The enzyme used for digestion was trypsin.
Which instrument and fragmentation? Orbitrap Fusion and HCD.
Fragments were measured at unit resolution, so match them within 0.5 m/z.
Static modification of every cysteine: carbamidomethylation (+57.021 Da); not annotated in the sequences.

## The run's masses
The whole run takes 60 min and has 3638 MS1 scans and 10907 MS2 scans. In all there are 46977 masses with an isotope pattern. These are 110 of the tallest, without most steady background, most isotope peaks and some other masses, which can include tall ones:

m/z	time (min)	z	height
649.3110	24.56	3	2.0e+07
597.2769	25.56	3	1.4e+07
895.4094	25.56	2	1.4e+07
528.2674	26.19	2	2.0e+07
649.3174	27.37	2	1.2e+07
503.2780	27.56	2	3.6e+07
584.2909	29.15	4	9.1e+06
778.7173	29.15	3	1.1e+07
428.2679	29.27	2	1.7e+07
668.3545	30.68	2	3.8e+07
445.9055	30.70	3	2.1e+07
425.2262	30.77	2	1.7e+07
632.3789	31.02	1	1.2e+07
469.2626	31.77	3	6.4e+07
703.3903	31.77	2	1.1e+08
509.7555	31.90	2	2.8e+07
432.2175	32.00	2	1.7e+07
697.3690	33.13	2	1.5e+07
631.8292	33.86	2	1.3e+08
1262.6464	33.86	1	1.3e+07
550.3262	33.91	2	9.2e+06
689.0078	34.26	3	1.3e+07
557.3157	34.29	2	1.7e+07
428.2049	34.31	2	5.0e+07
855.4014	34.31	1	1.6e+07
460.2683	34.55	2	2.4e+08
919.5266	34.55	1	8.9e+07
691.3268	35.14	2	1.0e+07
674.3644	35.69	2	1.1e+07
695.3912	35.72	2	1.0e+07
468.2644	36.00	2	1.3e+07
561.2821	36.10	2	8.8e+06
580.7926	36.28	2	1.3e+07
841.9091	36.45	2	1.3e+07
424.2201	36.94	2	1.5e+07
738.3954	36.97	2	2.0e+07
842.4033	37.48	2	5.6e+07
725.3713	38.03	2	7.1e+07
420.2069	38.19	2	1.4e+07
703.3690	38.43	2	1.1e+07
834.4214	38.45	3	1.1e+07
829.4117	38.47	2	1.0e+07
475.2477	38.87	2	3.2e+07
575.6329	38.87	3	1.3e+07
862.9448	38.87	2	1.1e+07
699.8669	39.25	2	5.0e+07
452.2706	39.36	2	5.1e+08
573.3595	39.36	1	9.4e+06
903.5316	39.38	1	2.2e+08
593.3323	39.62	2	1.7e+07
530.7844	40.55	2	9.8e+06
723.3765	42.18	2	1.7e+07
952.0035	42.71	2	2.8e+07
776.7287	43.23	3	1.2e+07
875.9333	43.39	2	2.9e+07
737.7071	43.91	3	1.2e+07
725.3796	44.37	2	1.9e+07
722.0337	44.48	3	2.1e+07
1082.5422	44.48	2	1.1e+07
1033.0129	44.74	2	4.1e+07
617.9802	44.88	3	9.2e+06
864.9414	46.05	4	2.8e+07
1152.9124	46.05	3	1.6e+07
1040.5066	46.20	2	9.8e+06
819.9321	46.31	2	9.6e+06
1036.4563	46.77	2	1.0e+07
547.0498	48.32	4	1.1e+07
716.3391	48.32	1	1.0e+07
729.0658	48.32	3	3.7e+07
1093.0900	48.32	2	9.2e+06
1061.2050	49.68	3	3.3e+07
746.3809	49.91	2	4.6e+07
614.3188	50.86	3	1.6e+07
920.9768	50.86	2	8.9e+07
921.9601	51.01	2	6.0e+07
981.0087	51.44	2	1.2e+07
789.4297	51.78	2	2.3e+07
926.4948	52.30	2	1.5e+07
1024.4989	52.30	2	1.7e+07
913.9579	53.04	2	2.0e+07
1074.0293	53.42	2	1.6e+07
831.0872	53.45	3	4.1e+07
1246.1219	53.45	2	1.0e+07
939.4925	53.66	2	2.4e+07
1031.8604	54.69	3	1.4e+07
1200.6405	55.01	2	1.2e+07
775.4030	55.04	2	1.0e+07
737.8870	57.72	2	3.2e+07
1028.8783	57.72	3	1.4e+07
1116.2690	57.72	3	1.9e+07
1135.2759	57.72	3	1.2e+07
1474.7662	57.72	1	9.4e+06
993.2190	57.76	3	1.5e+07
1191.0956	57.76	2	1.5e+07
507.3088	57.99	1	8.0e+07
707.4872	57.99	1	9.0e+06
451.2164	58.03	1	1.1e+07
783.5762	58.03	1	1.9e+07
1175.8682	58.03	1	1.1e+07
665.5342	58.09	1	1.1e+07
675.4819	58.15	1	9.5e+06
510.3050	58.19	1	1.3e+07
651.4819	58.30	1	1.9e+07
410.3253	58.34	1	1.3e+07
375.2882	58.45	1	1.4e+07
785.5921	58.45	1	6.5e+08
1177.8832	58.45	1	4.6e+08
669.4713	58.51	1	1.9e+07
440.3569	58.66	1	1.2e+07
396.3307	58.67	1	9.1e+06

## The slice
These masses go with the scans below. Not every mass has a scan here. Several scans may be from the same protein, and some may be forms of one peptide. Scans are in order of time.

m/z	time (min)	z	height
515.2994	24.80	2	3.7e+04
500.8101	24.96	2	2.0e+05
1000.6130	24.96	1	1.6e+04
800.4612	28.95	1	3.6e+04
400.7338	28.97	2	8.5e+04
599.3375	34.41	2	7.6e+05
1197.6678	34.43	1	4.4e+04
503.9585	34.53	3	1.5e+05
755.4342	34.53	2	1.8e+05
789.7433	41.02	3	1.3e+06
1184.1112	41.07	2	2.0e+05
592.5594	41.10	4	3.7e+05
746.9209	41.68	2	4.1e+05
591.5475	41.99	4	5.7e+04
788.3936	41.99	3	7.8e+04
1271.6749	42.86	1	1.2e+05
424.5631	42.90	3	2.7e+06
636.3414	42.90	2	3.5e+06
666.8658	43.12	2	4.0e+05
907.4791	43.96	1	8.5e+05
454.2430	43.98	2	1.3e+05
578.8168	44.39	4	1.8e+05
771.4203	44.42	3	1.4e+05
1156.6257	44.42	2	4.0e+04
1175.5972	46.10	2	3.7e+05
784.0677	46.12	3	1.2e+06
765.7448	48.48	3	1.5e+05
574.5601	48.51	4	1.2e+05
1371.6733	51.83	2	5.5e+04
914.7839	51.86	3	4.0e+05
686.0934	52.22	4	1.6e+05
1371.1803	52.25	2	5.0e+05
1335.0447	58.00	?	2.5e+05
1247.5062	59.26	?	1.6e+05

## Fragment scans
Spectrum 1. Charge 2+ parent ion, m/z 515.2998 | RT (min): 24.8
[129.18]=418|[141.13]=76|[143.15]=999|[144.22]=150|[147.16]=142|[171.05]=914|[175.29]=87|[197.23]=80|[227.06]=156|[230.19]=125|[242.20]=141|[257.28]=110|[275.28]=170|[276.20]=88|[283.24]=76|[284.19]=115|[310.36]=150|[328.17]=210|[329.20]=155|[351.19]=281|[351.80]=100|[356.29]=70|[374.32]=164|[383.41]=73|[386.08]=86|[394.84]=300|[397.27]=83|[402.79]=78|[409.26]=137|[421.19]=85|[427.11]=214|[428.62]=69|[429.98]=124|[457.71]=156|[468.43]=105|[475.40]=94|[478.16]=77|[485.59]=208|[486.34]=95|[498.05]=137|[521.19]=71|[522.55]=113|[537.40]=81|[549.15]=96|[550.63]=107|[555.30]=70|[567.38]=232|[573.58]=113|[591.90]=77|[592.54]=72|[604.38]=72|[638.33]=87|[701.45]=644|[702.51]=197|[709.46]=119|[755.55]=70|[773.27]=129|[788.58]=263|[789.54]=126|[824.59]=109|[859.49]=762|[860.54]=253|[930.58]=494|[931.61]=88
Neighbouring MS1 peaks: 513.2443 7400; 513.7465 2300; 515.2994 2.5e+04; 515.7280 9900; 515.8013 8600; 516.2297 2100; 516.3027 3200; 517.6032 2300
Sequences that fit:
* VAATPDTVKK (firm, 99%)
Peaks accounted for: y1-H2O 129.18, a2 143.15, y1 147.16, b2 171.05, b3 242.20, y2-H2O 257.28, y2 275.28, y3-H2O 356.29, y3 374.32, y7 2+ 394.84, y4 475.40, b6-H2O 537.40, b6 555.30, b7-H2O 638.33, b8 755.55, y7 788.58, y7 iso1 789.54, y8 859.49, y8 iso1 860.54, y9 930.58, y9 iso1 931.61

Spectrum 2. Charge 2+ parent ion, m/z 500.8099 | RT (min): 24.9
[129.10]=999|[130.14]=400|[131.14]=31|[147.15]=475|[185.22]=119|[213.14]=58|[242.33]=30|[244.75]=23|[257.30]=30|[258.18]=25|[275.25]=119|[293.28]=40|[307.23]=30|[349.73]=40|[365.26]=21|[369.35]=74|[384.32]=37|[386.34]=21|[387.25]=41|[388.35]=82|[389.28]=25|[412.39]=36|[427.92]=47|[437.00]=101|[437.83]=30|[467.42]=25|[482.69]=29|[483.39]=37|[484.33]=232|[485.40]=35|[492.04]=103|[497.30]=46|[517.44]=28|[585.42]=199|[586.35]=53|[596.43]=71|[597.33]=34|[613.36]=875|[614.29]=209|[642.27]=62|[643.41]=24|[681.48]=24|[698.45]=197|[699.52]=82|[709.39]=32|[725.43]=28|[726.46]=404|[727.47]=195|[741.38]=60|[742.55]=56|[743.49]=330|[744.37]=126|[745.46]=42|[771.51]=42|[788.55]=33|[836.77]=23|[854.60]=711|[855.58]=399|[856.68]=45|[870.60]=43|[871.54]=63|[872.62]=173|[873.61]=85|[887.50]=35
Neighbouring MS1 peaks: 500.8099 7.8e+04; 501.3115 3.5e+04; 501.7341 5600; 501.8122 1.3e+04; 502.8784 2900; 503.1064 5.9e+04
Sequences that fit:
* IVRDELKK (firm, 99%)
Peaks accounted for: y1-H2O 129.10, y1 147.15, a2 185.22, b2 213.14, y2-H2O 257.30, y2 275.25, b3 369.35, y3 388.35, y3 iso1 389.28, b4 484.33, b4 iso1 485.40, p-H2O 2+ 492.04, y4 517.44, a5 585.42, b5-NH3 596.43, b5-NH3 iso1 597.33, b5 613.36, b5 iso1 614.29, a6 698.45, b6-NH3 709.39, b6 726.46, b6 iso1 727.47, y6-NH3 771.51, y6 788.55, b7 854.60, b7 iso1 855.58, y7-NH3 870.60, y7 887.50

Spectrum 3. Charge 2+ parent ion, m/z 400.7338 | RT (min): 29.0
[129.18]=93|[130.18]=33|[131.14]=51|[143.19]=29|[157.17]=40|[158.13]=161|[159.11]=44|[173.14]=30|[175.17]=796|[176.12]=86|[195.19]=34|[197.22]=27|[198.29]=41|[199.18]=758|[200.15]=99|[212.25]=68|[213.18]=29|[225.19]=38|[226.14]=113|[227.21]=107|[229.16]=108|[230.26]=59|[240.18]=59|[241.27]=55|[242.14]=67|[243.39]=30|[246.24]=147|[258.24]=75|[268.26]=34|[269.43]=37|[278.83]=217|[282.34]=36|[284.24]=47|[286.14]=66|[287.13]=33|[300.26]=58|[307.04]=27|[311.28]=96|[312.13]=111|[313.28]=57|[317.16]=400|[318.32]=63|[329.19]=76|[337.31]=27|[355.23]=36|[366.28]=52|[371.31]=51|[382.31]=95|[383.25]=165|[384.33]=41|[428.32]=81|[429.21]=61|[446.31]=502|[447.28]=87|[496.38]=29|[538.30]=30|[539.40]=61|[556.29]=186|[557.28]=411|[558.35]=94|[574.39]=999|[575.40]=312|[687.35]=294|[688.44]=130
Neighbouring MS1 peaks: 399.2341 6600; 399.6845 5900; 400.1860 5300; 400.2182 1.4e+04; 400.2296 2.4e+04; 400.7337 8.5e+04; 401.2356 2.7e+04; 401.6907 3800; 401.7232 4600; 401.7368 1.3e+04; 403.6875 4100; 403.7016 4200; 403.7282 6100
Sequences that fit:
* LLQEAAR (firm, 99%)
Peaks accounted for: y1-H2O 157.17, y1-NH3 158.13, y1 175.17, a2 199.18, b2 227.21, y2-NH3 229.16, y2 246.24, y5-H2O 2+ 278.83, y3-NH3 300.26, y3 317.16, b3-H2O 337.31, b3 355.23, y4-H2O 428.32, y4 446.31, y4 iso1 447.28, b5-NH3 538.30, y5-H2O 556.29, y5-NH3 557.28, y5-NH3 iso1 558.35, y5 574.39, y5 iso1 575.40, y6 687.35, y6 iso1 688.44

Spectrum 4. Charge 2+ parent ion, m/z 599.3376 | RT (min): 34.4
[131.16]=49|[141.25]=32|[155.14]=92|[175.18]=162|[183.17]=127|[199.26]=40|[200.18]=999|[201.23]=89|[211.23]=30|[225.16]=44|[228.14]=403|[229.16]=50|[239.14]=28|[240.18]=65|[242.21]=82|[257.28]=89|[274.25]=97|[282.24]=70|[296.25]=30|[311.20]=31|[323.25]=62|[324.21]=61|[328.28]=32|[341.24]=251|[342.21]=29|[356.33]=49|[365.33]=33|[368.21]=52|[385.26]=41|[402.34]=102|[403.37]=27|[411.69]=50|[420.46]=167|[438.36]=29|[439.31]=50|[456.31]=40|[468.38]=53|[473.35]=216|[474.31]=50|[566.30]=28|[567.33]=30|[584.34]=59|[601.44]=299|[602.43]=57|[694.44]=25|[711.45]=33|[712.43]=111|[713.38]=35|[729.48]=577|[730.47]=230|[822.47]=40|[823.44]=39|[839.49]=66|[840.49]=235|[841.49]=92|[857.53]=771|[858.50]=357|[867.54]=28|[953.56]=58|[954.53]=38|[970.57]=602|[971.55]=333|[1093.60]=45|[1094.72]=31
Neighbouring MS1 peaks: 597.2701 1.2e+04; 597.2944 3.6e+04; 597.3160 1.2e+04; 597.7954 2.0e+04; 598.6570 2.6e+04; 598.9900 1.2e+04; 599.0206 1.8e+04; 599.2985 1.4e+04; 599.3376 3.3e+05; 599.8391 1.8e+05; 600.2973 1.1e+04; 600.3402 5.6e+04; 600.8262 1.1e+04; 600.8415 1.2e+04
Sequences that fit:
* NLLQQQAQVR (firm, 99%)
Peaks accounted for: y1 175.18, a2 200.18, b2-NH3 211.23, b2 228.14, y2-NH3 257.28, y2 274.25, b3-H2O 323.25, b3 341.24, y6 2+ 365.33, y3-NH3 385.26, y3 402.34, y3 iso1 403.37, y4-NH3 456.31, y4 473.35, y4 iso1 474.31, y5-NH3 584.34, y5 601.44, y5 iso1 602.43, y6-H2O 711.45, y6-NH3 712.43, y6-NH3 iso1 713.38, y6 729.48, y6 iso1 730.47, y7-H2O 839.49, y7-NH3 840.49, y7-NH3 iso1 841.49, y7 857.53, y7 iso1 858.50, y8-NH3 953.56, y8-NH3 iso1 954.53, y8 970.57, y8 iso1 971.55

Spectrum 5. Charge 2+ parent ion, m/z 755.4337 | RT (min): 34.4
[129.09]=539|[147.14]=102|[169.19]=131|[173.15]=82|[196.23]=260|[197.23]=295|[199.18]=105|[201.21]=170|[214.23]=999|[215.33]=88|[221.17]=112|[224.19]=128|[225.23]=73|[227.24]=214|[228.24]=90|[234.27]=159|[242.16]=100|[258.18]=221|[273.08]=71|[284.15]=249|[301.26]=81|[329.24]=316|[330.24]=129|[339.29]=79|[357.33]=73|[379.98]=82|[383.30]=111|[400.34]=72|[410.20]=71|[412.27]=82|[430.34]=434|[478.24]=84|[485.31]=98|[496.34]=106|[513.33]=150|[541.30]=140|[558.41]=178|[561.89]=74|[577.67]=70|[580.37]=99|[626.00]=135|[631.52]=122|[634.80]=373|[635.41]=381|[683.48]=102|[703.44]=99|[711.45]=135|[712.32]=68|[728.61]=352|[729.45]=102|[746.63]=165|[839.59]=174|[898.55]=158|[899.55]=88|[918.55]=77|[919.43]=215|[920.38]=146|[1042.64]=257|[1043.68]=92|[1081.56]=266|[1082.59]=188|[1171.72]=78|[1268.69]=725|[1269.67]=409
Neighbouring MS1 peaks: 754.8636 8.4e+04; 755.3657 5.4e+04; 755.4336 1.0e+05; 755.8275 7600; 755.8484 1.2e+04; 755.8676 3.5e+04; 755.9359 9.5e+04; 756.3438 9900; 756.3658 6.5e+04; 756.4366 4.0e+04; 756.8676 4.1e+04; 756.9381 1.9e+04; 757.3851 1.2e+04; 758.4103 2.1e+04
Sequences that fit:
* QIPEGSGIGIKPVSK (firm, 98%)
Peaks accounted for: y1-H2O 129.09, y1 147.14, a2 214.23, b2-H2O 224.19, y2 234.27, b2 242.16, b3 339.29, y4-H2O or y8-H2O 2+ 412.27, y4 430.34, y5-NH3 or b11 2+ 541.30, y5 558.41, y12-H2O 2+ 577.67, y13 2+ 634.80, y7-NH3 711.45, y7-NH3 iso1 712.32, y7 728.61, y7 iso1 729.45, p-H2O 2+ 746.63, b9 839.59, y9 898.55, y9 iso1 899.55, y11 1042.64, y11 iso1 1043.68, y12 1171.72, y13 1268.69, y13 iso1 1269.67

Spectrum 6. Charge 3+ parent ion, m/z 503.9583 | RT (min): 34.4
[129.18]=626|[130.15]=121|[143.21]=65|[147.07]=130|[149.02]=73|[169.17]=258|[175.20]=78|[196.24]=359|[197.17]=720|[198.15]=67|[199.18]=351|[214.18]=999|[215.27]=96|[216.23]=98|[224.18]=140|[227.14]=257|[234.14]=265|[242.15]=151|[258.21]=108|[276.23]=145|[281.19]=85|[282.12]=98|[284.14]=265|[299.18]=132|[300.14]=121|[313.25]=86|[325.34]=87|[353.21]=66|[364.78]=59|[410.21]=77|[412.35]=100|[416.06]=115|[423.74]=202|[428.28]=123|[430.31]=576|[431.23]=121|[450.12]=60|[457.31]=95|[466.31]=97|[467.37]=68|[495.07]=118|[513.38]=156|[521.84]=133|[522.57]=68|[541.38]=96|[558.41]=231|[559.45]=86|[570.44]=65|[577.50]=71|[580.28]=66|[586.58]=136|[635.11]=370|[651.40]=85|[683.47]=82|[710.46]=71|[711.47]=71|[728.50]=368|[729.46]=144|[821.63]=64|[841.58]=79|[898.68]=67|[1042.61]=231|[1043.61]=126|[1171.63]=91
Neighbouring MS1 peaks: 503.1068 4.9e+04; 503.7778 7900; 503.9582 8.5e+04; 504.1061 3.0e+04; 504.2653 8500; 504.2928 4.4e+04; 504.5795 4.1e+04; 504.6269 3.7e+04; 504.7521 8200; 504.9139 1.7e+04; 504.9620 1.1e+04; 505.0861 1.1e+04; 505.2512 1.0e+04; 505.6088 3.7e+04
Same neutral mass as scan 5, in a different charge state and at about the same time. Recurring here: that scan's y2, y4, y5, y7, y9, y11, y12 and y13 2+.
Sequences that fit:
* QIPEGSGIGIKPVSK (firm, 99%)
Peaks accounted for: y1-H2O 129.18, y1 147.07, a2 214.18, b2-H2O 224.18, y2 234.14, b2 242.15, y8 3+ 281.19, y7 2+ 364.78, y8-H2O 2+ or y4-H2O 412.35, y13 3+ 423.74, y4 430.31, y4 iso1 431.23, y11 2+ 521.84, y5 558.41, y5 iso1 559.45, y12-H2O 2+ 577.50, b12-H2O 2+ 580.28, y12 2+ 586.58, y13 2+ 635.11, y7-H2O 710.46, y7 728.50, y7 iso1 729.46, y8 841.58, y9 898.68, y11 1042.61, y11 iso1 1043.61, y12 1171.63

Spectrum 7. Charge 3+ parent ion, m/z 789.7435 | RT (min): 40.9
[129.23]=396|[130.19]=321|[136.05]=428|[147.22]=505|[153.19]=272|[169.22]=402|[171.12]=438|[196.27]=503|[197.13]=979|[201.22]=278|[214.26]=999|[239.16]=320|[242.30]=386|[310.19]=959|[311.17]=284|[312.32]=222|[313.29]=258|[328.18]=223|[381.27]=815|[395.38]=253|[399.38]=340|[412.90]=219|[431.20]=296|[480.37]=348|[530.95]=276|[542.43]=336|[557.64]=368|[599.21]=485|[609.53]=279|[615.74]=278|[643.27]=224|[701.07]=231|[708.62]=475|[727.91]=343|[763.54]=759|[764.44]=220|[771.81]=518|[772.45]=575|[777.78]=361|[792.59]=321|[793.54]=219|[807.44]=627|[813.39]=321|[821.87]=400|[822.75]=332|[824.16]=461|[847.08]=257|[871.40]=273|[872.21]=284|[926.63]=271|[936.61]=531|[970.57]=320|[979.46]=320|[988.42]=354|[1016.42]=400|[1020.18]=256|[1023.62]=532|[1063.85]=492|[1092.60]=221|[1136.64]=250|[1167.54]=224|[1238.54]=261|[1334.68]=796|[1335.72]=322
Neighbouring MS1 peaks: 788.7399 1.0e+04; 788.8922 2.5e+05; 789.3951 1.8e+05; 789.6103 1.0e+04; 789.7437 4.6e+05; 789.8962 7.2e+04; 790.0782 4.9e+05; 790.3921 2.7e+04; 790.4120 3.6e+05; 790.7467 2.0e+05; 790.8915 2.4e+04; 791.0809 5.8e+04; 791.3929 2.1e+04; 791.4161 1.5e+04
Sequences that fit:
* QLSTEVHTHPTLSEVVEVAYK (firm, 99%)
Peaks accounted for: y1-H2O 129.23, imm. Y 136.05, y1 147.22, a2 214.26, b2 242.30, y2 310.19, y3 381.27, y4 480.37, y5 609.53, y6 708.62, y7 807.44, b16-H2O 2+ or b16-NH3 2+ 871.40, y8 936.61, y18 2+ 1020.18, y9 1023.62, y19 2+ 1063.85, y10 1136.64, y12 1334.68, y12 iso1 1335.72

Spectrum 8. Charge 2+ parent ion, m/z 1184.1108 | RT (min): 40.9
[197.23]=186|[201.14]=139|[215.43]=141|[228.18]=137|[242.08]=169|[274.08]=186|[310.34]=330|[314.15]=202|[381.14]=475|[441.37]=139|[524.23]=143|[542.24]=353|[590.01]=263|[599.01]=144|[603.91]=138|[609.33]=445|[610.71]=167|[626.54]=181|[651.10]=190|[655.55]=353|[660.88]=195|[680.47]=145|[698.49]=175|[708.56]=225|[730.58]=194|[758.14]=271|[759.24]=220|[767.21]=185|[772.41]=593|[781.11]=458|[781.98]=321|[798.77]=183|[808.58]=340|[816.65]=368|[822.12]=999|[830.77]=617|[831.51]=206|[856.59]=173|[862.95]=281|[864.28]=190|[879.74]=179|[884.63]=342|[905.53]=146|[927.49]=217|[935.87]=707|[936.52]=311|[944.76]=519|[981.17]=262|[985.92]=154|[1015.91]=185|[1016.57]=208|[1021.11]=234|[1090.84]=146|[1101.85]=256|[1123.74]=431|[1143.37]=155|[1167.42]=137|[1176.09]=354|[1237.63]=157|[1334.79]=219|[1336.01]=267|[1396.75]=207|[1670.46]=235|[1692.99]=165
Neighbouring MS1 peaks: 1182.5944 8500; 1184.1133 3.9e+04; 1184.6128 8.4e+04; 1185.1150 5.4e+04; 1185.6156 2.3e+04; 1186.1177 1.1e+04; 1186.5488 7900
The same neutral mass as scan 7, in a different charge state and at about the same time. Recurring here: that scan's b2, y2, y3, y5, y6, y8 and y12.
Sequences that fit:
* QLSTEVHTHPTLSEVVEVAYK (firm, 99%)
Peaks accounted for: b2 242.08, y2 310.34, y3 381.14, b5-NH3 542.24, y5 609.33, y6 708.56, b14 2+ 781.11, b15 2+ 830.77, y8 936.52, b17 2+ 944.76, b9-NH3 1016.57, p-NH3 2+ 1176.09, y11 1237.63, y12 1334.79

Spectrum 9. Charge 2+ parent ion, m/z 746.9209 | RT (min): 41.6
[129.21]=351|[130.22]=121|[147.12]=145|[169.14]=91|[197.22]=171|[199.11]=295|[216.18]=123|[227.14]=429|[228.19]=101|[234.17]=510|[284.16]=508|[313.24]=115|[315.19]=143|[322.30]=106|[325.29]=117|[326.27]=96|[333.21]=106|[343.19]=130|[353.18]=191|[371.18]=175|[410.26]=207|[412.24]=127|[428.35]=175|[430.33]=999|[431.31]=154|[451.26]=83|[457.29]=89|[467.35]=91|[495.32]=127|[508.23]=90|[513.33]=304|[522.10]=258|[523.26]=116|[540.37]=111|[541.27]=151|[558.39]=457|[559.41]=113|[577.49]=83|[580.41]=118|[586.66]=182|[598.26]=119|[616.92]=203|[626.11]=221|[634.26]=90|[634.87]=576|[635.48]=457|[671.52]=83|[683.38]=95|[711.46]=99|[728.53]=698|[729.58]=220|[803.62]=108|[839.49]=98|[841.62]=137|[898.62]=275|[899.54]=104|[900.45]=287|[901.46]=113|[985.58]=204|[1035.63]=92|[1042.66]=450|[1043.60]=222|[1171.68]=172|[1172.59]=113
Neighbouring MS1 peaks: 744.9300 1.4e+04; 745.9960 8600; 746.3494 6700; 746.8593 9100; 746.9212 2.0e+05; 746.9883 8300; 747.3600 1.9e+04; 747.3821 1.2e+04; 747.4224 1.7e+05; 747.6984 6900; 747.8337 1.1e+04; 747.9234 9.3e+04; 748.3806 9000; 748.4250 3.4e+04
Relative to scan 5, the neutral mass is about 17.03 Da lighter. Recurring here: that scan's y2, y4, y5, y7, y9, y11, y12 and y13 2+. Shifted by that mass: scan 5's b3 to 322.30.
Sequences that fit:
* (-17.03)-QIPEGSGIGIKPVSK (firm, 99%)
Peaks accounted for: y1-H2O 129.21, y1 147.12, a2 197.22, y2-H2O 216.18, y2 234.17, y3-H2O 315.19, b3 322.30, y3 333.21, y4-H2O 412.24, y4 430.33, y4 iso1 431.31, b4 451.26, b5 508.23, y11 2+ 522.10, y5-H2O 540.37, y5 558.39, y5 iso1 559.41, y12 2+ 586.66, b7-H2O 634.26, y13 2+ 634.87, y6 671.52, y7-NH3 711.46, y7 728.53, y7 iso1 729.58, y8 841.62, y9 898.62, y9 iso1 899.54, y10 985.58, a11 1035.63, y11 1042.66, y11 iso1 1043.60, y12 1171.68, y12 iso1 1172.59

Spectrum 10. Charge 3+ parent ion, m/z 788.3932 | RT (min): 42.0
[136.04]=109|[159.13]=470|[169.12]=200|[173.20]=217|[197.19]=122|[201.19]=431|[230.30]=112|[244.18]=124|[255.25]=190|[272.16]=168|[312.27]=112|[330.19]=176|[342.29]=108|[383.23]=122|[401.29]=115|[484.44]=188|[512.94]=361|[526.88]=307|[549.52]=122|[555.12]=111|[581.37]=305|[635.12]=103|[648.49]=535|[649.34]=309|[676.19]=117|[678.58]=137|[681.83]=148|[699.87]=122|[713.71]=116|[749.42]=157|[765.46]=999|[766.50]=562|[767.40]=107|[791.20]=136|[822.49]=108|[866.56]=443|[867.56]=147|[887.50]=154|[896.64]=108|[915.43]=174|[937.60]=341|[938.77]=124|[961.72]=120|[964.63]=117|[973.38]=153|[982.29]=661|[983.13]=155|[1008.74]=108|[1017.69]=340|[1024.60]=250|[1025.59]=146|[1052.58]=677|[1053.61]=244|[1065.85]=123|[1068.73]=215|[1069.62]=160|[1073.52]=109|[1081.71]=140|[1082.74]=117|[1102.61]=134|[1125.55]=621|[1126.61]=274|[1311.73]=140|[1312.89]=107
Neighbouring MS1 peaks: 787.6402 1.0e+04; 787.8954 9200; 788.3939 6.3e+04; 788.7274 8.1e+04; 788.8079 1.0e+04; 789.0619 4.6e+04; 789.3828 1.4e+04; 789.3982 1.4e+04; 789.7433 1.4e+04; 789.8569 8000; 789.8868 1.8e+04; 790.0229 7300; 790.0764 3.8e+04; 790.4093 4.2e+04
Sequences that fit:
* AEEAPGRGFHWGMATPSPVLPR (firm, 99%)
Peaks accounted for: imm. W 159.13, a2 173.20, b2 201.19, y2-NH3 255.25, y2 272.16, b3 330.19, b4-H2O or y7 2+ 383.23, b4 401.29, y4 484.44, b10 2+ 526.88, b6 or y11-NH3 2+ 555.12, y5 581.37, b12 2+ 648.49, b14 2+ 749.42, y7 765.46, y7 iso1 766.50, y8 866.56, y8 iso1 867.56, a9 887.50, b9 915.43, y9 937.60, y9 iso1 938.77, y18 2+ 982.29, y19-H2O 2+ 1008.74, y19 2+ 1017.69, b10 1052.58, b10 iso1 1053.61, y10 1068.73, y10 iso1 1069.62, y11 1125.55, y11 iso1 1126.61, y12 1311.73, y12 iso1 1312.89

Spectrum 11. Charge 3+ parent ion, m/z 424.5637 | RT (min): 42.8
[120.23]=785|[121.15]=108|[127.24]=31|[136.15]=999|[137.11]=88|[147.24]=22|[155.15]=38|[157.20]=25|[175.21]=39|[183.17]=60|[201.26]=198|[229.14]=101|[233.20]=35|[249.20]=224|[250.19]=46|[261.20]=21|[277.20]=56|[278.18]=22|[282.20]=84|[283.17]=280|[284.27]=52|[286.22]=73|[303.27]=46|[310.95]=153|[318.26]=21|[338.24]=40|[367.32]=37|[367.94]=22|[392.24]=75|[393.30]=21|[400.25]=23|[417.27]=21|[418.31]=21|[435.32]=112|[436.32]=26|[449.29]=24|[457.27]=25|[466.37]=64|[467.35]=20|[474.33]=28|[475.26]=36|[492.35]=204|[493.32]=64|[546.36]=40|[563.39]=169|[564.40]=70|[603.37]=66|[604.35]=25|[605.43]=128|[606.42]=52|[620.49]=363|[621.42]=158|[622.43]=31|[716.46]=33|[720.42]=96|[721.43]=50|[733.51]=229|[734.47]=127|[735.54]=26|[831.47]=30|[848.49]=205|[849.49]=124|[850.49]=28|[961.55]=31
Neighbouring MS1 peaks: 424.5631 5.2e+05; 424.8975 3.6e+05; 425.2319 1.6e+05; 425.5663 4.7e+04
Sequences that fit:
* FYLDLGPYRK (firm, 99%)
Peaks accounted for: imm. F 120.23, imm. Y 136.15, y1 147.24, y4 2+ 282.20, a2 283.17, y2-NH3 286.22, y2 303.27, y5 2+ 310.95, y6 2+ 367.32, y3-NH3 449.29, y3 466.37, y3 iso1 467.35, y4-NH3 546.36, y4 563.39, y4 iso1 564.40, y5-NH3 603.37, y5-NH3 iso1 604.35, y5 620.49, y5 iso1 621.42, y6-NH3 716.46, y6 733.51, y6 iso1 734.47, y7-NH3 831.47, y7 848.49, y7 iso1 849.49, y8 961.55

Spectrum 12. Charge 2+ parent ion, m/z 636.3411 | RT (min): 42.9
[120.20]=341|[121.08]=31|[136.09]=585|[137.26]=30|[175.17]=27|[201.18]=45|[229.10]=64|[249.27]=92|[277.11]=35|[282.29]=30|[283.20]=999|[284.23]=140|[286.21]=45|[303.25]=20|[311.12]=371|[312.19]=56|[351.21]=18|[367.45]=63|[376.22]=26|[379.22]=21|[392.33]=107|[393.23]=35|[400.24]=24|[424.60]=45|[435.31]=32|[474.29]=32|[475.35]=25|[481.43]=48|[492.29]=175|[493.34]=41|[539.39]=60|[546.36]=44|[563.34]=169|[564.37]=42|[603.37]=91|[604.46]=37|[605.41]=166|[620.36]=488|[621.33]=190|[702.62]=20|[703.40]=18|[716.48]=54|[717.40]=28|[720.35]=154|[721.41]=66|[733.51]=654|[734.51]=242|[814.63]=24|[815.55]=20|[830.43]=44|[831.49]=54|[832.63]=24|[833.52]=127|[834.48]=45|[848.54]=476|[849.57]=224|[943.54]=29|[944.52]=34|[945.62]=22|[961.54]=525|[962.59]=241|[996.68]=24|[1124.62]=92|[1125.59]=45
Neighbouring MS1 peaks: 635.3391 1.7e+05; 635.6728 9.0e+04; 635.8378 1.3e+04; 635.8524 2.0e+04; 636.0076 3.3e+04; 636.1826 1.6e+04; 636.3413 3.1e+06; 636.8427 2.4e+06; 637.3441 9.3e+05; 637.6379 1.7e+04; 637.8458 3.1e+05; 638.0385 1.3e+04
The same neutral mass as scan 11, at another charge and at about the same time. The peaks in common include scan 11's y2, y4, y5, y6, y7 and y8.
Sequences that fit:
* FYLDLGPYRK (firm, 99%)
Peaks accounted for: imm. Y 136.09, a2 283.20, y2-NH3 286.21, y2 303.25, b2 311.12, y8 2+ 481.43, b4 539.39, y4-NH3 546.36, y4 563.34, y4 iso1 564.37, y5-NH3 603.37, y5-NH3 iso1 604.46, y5 620.36, y5 iso1 621.33, y6-NH3 716.48, y6-NH3 iso1 717.40, y6 733.51, y6 iso1 734.51, y7-H2O 830.43, y7-NH3 831.49, y7-NH3 iso1 832.63, y7 848.54, y7 iso1 849.57, y8-H2O 943.54, y8-NH3 944.52, y8-NH3 iso1 945.62, y8 961.54, y8 iso1 962.59, y9 1124.62, b9 1125.59

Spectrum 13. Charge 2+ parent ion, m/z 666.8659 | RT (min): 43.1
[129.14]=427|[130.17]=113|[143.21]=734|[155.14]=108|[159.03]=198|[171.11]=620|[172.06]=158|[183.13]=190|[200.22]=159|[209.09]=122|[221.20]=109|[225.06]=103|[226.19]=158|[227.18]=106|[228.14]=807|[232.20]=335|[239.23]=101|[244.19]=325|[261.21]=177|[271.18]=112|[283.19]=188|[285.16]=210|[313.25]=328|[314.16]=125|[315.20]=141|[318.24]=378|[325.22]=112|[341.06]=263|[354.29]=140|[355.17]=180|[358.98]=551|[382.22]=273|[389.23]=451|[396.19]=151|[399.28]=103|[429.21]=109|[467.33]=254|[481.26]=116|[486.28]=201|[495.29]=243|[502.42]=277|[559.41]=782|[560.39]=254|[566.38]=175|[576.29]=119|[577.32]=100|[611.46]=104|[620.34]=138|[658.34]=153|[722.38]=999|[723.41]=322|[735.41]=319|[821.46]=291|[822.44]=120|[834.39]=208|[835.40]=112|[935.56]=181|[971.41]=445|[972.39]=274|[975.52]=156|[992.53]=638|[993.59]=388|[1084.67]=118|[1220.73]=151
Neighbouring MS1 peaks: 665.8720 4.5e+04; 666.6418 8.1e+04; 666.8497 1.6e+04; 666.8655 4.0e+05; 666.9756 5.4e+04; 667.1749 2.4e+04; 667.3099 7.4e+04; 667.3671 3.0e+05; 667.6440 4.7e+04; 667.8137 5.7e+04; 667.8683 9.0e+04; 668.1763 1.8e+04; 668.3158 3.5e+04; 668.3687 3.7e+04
Sequences that fit:
* LGGLGNVYGLAGNK (firm, 99%)
Peaks accounted for: y1-H2O 129.14, a2 143.21, b2 171.11, a3 200.22, b3 228.14, y2 261.21, a4 313.25, y3 318.24, y4 389.23, b6-NH3 495.29, y5 502.42, y6 559.41, y6 iso1 560.39, b7 611.46, y7 722.38, y7 iso1 723.41, y8 821.46, y8 iso1 822.44, y9 935.56, y10-NH3 975.52, y10 992.53, y10 iso1 993.59

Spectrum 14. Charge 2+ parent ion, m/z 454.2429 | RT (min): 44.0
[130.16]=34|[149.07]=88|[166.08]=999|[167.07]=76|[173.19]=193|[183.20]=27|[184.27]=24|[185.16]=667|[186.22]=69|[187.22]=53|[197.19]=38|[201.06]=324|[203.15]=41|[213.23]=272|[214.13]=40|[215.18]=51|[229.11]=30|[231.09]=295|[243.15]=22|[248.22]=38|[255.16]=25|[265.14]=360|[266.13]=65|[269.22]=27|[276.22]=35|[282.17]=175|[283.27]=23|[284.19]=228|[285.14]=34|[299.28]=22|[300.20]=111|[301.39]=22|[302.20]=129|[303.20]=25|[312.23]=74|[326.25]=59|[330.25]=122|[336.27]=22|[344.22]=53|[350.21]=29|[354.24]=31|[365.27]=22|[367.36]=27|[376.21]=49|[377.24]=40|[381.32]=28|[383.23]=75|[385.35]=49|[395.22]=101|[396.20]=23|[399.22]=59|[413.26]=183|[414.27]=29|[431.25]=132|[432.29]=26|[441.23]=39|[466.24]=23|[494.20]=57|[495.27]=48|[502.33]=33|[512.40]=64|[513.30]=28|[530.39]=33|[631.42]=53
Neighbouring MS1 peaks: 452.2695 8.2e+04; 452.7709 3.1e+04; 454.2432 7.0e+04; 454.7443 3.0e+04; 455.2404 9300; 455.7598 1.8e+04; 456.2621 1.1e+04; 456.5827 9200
Sequences that fit:
* IVSITEVM(+15.99) (firm, 98%)
Peaks accounted for: y1-NH3 149.07, y1 166.08, a2 185.16, b2 213.23, y2 265.14, b3-H2O 282.17, b3 300.20, y3-H2O 376.21, b4-H2O 395.22, b4-H2O iso1 396.20, b4 413.26, b4 iso1 414.27

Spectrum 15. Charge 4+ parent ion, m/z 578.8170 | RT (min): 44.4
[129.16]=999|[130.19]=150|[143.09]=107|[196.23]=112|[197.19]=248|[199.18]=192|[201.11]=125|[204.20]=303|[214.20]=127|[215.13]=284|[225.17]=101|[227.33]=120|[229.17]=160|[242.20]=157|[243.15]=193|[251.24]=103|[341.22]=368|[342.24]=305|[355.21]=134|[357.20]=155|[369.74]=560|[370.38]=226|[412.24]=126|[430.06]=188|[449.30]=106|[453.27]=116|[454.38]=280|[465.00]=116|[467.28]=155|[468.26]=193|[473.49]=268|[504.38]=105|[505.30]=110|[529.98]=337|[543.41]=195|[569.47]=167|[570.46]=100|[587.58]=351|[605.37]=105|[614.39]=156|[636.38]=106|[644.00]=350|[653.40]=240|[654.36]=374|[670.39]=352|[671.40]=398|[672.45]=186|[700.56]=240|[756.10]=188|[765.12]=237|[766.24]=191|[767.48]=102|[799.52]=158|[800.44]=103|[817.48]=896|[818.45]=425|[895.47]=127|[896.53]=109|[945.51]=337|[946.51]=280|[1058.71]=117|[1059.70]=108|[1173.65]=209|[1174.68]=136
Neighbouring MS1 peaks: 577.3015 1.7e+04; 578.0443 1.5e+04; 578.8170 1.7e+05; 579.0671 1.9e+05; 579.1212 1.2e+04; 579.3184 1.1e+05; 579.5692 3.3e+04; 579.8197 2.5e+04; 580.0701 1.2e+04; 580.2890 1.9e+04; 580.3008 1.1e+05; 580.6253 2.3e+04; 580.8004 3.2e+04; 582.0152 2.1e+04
Sequences that fit:
* QIKDEGIELIDLKFTDLHGK (firm, 99%)
Peaks accounted for: y1-H2O 129.16, y2 204.20, a2 214.20, b2-NH3 225.17, b2 242.20, b4 2+ 243.15, y3 341.22, b3 370.38, y4 454.38, b4-H2O or y12 3+ 467.28, b4-NH3 468.26, y8 2+ 473.49, y9 2+ 529.98, y5 569.47, y10 2+ 587.58, b5 614.39, y11 2+ 644.00, b6-H2O or y6-NH3 653.40, b6-NH3 654.36, y6 670.39, b6 671.40, b6 iso1 672.45, y12 2+ 700.56, y13-H2O 2+ 756.10, y13 2+ 765.12, y7 817.48, y7 iso1 818.45, b8-H2O 895.47, y8 945.51, y9 1058.71, y10 1173.65, y10 iso1 1174.68

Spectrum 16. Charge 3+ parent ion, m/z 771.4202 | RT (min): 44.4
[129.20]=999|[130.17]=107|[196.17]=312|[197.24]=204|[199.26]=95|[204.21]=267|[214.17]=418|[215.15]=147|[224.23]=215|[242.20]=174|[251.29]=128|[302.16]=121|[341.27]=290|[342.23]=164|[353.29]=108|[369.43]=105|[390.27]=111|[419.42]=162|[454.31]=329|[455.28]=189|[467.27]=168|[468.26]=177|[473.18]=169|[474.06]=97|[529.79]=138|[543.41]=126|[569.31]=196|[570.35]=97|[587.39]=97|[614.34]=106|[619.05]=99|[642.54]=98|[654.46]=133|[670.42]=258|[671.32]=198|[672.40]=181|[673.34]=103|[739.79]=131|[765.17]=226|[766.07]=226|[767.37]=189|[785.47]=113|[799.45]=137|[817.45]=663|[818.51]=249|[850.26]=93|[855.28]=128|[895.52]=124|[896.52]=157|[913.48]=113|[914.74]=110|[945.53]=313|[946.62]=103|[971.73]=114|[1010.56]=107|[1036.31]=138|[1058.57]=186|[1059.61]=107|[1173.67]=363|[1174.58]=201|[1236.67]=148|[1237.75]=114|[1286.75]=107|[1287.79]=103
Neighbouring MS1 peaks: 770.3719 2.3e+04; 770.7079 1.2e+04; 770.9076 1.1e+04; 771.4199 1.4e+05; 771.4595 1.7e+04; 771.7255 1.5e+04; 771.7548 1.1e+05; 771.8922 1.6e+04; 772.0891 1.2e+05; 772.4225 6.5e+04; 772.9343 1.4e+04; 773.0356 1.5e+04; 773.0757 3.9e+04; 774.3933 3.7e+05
The same neutral mass as scan 15, at another charge and at about the same time. Shared peaks include that scan's y6, y7, y8, y9, y9 2+, y10, y10 2+ and y13 2+.
Sequences that fit:
* QIKDEGIELIDLKFTDLHGK (firm, 99%)
Peaks accounted for: y1-H2O 129.20, y2 204.21, a2 214.17, b2 242.20, y3 341.27, b3-NH3 353.29, y4 454.31, b4-H2O or y12 3+ 467.27, b4-NH3 468.26, y9 2+ 529.79, y5 569.31, y10 2+ 587.39, b5 614.34, b11-H2O 2+ 619.05, y6 670.42, y13 2+ 765.17, y7-H2O 799.45, y7 817.45, y7 iso1 818.51, y15 2+ 850.26, b8-H2O 895.52, b8-NH3 896.52, b8 913.48, y16 2+ 914.74, y8 945.53, y8 iso1 946.62, y18 2+ 1036.31, y9 1058.57, y9 iso1 1059.61, y10 1173.67, y10 iso1 1174.58, b11-H2O 1236.67, b11-H2O iso1 1237.75, y11 1286.75, y11 iso1 1287.79

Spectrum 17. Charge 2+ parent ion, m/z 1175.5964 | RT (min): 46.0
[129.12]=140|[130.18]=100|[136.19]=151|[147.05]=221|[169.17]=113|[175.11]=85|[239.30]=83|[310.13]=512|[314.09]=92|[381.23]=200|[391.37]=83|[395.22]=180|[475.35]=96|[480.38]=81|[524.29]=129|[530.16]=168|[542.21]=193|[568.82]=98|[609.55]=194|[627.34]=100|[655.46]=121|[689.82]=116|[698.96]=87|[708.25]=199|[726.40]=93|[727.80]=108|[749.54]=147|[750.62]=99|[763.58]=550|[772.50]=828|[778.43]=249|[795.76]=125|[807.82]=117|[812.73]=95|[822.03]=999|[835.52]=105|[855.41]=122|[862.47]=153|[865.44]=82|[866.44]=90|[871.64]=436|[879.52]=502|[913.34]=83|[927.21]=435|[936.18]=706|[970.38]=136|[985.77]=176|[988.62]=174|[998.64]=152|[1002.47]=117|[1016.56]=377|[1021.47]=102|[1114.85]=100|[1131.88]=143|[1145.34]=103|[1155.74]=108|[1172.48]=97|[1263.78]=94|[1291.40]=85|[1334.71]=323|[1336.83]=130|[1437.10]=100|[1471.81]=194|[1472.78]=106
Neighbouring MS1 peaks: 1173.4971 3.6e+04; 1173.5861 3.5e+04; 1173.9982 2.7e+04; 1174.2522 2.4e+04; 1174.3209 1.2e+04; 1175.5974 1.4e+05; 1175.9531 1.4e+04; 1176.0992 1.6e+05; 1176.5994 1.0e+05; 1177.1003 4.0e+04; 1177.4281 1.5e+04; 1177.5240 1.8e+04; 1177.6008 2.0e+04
Compared with scan 8, the neutral mass is about 17.03 Da lighter. Shared peaks include that scan's y2, y3, y5, y6 and y12. Moved by the same mass, divided by the ion's charge: that scan's b14 2+ to 772.50, b15 2+ to 822.03.
Sequences that fit:
* (-17.03)-QLSTEVHTHPTLSEVVEVAYK (firm, 99%)
Peaks accounted for: y1-H2O 129.12, imm. Y 136.19, y1 147.05, y2 310.13, y3 381.23, b4-H2O 395.22, y4 480.38, b5-H2O 524.29, b5 542.21, y10 2+ 568.82, y5 609.55, y6 708.25, b14 2+ 772.50, b7 778.43, b15 2+ 822.03, y15 2+ 855.41, b8-NH3 862.47, b16 2+ 871.64, b8 879.52, b17 2+ or y8 936.18, a9 988.62, b9-H2O 998.64, b9 1016.56, y12 1334.71, y13 1471.81, y13 iso1 1472.78

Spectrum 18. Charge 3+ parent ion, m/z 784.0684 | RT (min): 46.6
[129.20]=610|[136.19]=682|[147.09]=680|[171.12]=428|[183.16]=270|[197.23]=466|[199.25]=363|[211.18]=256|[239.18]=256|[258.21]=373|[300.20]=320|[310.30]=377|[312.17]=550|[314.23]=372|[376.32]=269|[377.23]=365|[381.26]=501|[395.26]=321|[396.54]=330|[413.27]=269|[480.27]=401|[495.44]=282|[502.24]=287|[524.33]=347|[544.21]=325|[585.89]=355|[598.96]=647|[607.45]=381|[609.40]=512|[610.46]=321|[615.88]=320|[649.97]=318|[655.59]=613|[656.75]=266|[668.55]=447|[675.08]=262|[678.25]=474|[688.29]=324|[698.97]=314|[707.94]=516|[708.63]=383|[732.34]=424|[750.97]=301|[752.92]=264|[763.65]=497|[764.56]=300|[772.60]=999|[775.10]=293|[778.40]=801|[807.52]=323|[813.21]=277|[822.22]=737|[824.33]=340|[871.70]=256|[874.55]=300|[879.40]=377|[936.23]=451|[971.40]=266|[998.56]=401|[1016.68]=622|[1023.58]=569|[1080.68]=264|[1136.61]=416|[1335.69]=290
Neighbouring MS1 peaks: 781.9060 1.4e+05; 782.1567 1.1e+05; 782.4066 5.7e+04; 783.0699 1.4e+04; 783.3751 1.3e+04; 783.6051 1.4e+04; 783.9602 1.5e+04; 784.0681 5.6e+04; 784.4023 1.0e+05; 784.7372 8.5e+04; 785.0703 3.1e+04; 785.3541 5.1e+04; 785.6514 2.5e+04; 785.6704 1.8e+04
The same neutral mass as scan 17, at another charge. The peaks in common include that scan's b14 2+, b15 2+, b16 2+, y1, y2, y3, y4 and y5.
Sequences that fit:
* (-17.03)-QLSTEVHTHPTLSEVVEVAYK (firm, 99%)
Peaks accounted for: imm. Y 136.19, y1 147.09, a2 197.23, y2 310.30, b3 312.17, y3 381.26, b4-H2O 395.26, b4 413.27, y4 480.27, y5 609.40, b13 2+ 707.94, b14 2+ 772.60, y7 807.52, b15-H2O 2+ 813.21, b15 2+ 822.22, b16 2+ 871.70, b8 879.40, b17 2+ 936.23, y9 1023.58, y10 1136.61

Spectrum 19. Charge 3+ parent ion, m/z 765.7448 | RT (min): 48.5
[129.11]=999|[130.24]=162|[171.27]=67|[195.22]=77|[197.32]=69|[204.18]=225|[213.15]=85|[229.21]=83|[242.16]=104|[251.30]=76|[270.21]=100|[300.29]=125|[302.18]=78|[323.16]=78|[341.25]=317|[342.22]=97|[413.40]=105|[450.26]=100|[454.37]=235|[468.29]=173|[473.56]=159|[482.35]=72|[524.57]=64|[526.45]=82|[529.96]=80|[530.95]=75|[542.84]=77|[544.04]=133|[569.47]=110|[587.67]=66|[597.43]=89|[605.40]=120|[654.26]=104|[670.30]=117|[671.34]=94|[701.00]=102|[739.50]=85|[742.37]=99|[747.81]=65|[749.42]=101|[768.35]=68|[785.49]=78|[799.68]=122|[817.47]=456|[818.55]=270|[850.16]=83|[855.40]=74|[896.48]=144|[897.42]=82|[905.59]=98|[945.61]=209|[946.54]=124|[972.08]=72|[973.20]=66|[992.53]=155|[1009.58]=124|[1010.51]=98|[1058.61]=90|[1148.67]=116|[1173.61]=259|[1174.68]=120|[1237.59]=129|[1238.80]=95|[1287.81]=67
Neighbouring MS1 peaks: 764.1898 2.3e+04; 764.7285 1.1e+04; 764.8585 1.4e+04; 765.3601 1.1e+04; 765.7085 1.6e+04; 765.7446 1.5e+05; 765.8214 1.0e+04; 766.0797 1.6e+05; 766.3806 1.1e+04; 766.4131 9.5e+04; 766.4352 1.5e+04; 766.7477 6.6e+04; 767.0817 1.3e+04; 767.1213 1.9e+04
Against scan 16, the neutral mass is about 17.03 Da lighter. The peaks in common include that scan's y6, y7, y8, y9, y9 2+, y10, y10 2+ and y15 2+. Moved by the same mass: that scan's b5 to 597.43, b8 to 896.48.
Sequences that fit:
* (-17.03)-QIKDEGIELIDLKFTDLHGK (firm, 99%)
Peaks accounted for: y1-H2O 129.11, y3 2+ 171.27, y2 204.18, y3-H2O 323.16, y3 341.25, b4-H2O 450.26, y4 454.37, b4 468.29, y8 2+ 473.56, y9 2+ 529.96, y5 569.47, y10 2+ 587.67, b5 597.43, b6 654.26, y6 670.30, b7-H2O 749.42, y7 817.47, y7 iso1 818.55, y15 2+ 850.16, b8 896.48, b8 iso1 897.42, y16-H2O 2+ 905.59, y8 945.61, y8 iso1 946.54, y17 2+ 972.08, b9-NH3 992.53, b9 1009.58, b9 iso1 1010.51, y9 1058.61, y10 1173.61, y10 iso1 1174.68, b11 1237.59

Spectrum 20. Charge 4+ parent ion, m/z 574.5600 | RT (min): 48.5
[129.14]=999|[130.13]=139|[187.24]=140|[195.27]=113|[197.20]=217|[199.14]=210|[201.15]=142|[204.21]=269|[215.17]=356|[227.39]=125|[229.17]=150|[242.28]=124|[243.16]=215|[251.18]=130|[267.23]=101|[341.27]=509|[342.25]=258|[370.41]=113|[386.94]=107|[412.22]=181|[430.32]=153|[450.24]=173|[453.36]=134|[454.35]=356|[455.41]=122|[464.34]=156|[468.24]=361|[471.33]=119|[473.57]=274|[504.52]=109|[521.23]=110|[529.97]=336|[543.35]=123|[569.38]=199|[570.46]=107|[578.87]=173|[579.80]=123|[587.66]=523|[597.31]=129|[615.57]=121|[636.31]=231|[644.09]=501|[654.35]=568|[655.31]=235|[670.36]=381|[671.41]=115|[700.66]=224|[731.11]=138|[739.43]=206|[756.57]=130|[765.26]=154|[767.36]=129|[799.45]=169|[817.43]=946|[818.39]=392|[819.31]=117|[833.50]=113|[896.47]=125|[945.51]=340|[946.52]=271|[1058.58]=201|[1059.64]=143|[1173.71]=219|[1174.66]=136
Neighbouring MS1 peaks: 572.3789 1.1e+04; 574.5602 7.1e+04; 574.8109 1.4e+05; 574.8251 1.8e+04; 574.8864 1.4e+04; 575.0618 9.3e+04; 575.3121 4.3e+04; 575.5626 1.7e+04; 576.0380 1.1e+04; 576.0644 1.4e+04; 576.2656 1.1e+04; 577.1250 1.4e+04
The same neutral mass as scan 19, at another charge and at about the same time. Recurring here: that scan's y5, y6, y7, y8, y9, y9 2+, y10 and y10 2+.
Sequences that fit:
* (-17.03)-QIKDEGIELIDLKFTDLHGK (firm, 99%)
Peaks accounted for: y1-H2O 129.14, a2 197.20, y2 204.21, y3 341.27, b4-H2O 450.24, y4 454.35, y4 iso1 455.41, b4 468.24, y9 2+ 529.97, y5 569.38, y10 2+ 587.66, b5 597.31, b6-H2O 636.31, y11 2+ 644.09, b6 654.35, b6 iso1 655.31, y6 670.36, y6 iso1 671.41, y12 2+ 700.66, b13-H2O 2+ 731.11, a7 739.43, y13 2+ 765.26, b7 767.36, y7-H2O 799.45, y7 817.43, y7 iso1 818.39, b8 896.47, y8 945.51, y9 1058.58, y9 iso1 1059.64, y10 1173.71, y10 iso1 1174.66

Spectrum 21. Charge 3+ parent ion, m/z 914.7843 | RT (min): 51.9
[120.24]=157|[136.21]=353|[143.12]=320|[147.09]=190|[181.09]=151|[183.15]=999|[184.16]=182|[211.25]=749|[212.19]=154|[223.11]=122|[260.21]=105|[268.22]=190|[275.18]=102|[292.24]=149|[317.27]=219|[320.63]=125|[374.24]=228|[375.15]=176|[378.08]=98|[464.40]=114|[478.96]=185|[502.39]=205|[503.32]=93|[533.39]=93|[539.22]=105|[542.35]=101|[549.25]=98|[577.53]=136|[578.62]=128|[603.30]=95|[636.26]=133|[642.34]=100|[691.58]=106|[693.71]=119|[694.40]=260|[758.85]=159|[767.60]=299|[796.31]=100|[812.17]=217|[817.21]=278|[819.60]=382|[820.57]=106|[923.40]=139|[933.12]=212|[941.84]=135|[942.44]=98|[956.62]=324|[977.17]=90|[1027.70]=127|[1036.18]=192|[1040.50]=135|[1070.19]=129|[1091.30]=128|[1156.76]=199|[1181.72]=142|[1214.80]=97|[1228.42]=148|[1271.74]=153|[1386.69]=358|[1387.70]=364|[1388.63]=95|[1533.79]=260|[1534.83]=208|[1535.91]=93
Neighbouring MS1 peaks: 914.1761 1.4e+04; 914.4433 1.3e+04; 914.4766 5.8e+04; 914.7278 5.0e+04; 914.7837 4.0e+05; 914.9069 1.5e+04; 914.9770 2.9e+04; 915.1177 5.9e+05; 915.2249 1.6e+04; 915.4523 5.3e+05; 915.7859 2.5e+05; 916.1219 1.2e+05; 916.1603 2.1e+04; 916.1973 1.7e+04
Sequences that fit:
* AVPIYQTSSYVFN(+0.98)DAEHGANLFGLK (firm, 99%)
Peaks accounted for: imm. F 120.24, imm. Y 136.21, a2 143.12, y1 147.09, y2 260.21, b3 268.22, y3 317.27, y4 464.40, y9 2+ 478.96, y5 577.53, y12 2+ 636.26, y6 691.58, y14 2+ 767.60, y15 2+ 817.21, y8 819.60, y8 iso1 820.57, y17-H2O 2+ 933.12, y17 2+ 942.44, y9 956.62, y19 2+ 1036.18, y11 1156.76, y21 2+ or a11 1181.72, y12 1271.74, y13 1386.69, y13 iso1 1387.70, y14 1533.79, y14 iso1 1534.83

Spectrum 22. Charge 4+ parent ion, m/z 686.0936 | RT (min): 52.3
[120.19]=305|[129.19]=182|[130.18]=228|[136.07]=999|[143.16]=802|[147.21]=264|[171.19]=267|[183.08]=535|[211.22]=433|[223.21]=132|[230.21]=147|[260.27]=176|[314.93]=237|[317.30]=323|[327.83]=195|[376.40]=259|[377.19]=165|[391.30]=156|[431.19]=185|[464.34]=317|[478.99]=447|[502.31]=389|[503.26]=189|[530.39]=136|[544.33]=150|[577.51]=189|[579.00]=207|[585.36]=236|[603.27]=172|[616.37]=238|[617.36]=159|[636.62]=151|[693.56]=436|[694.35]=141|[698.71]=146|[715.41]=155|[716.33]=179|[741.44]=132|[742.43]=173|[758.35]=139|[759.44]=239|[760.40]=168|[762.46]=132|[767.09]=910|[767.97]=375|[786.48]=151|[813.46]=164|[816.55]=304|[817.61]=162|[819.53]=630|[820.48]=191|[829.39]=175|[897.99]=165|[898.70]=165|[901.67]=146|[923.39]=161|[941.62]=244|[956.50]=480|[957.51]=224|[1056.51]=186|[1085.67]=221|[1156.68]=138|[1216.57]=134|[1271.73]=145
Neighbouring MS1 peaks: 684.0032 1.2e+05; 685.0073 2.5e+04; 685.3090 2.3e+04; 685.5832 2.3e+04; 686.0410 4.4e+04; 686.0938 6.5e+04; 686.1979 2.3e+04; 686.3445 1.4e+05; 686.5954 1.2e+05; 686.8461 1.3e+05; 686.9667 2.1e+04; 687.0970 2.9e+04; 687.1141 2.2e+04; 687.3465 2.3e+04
Compared with scan 21, the neutral mass is about 0.99 Da lighter. Shared peaks include scan 21's y4, y5, y8, y9, y9 2+, y11, y12 and y12 2+.
Sequences that fit:
* AVPIYQTSSYVFNDAEHGANLFGLK (firm, 99%)
Peaks accounted for: imm. F 120.19, y1-H2O 129.19, y1-NH3 130.18, imm. Y 136.07, a2 143.16, y1 147.21, b2 171.19, y2 260.27, y3 317.30, y4 464.34, y9 2+ 478.99, b5 544.33, y5 577.51, y11 2+ 579.00, y12 2+ 636.62, y13 2+ 693.56, y7 762.46, y14 2+ 767.09, y15 2+ 816.55, y8 819.53, y8 iso1 820.48, y16 2+ 897.99, y17 2+ 941.62, y9 956.50, y9 iso1 957.51, y10 1085.67, y11 1156.68, y12 1271.73

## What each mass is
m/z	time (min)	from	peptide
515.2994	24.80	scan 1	VAATPDTVKK
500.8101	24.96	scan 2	IVRDELKK
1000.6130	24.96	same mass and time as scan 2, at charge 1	IVRDELKK
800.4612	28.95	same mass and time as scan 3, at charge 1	LLQEAAR
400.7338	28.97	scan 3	LLQEAAR
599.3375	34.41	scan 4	NLLQQQAQVR
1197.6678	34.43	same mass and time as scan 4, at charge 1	NLLQQQAQVR
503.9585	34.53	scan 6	QIPEGSGIGIKPVSK
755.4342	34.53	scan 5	QIPEGSGIGIKPVSK
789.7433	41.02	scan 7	QLSTEVHTHPTLSEVVEVAYK
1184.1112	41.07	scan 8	QLSTEVHTHPTLSEVVEVAYK
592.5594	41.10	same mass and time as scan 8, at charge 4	QLSTEVHTHPTLSEVVEVAYK
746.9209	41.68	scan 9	(-17.03)-QIPEGSGIGIKPVSK
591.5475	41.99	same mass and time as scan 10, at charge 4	AEEAPGRGFHWGMATPSPVLPR
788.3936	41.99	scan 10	AEEAPGRGFHWGMATPSPVLPR
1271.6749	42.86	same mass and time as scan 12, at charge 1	FYLDLGPYRK
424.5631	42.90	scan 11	FYLDLGPYRK
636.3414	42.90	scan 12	FYLDLGPYRK
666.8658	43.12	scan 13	LGGLGNVYGLAGNK
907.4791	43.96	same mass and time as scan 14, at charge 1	IVSITEVM(+15.99)
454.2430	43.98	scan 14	IVSITEVM(+15.99)
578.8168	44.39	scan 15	QIKDEGIELIDLKFTDLHGK
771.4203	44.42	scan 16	QIKDEGIELIDLKFTDLHGK
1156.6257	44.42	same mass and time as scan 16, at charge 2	QIKDEGIELIDLKFTDLHGK
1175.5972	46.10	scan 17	(-17.03)-QLSTEVHTHPTLSEVVEVAYK
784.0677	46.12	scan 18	(-17.03)-QLSTEVHTHPTLSEVVEVAYK
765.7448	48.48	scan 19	(-17.03)-QIKDEGIELIDLKFTDLHGK
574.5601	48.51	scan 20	(-17.03)-QIKDEGIELIDLKFTDLHGK
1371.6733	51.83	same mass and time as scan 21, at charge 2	AVPIYQTSSYVFN(+0.98)DAEHGANLFGLK
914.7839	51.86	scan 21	AVPIYQTSSYVFN(+0.98)DAEHGANLFGLK
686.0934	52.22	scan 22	AVPIYQTSSYVFNDAEHGANLFGLK
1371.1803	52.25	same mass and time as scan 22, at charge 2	AVPIYQTSSYVFNDAEHGANLFGLK
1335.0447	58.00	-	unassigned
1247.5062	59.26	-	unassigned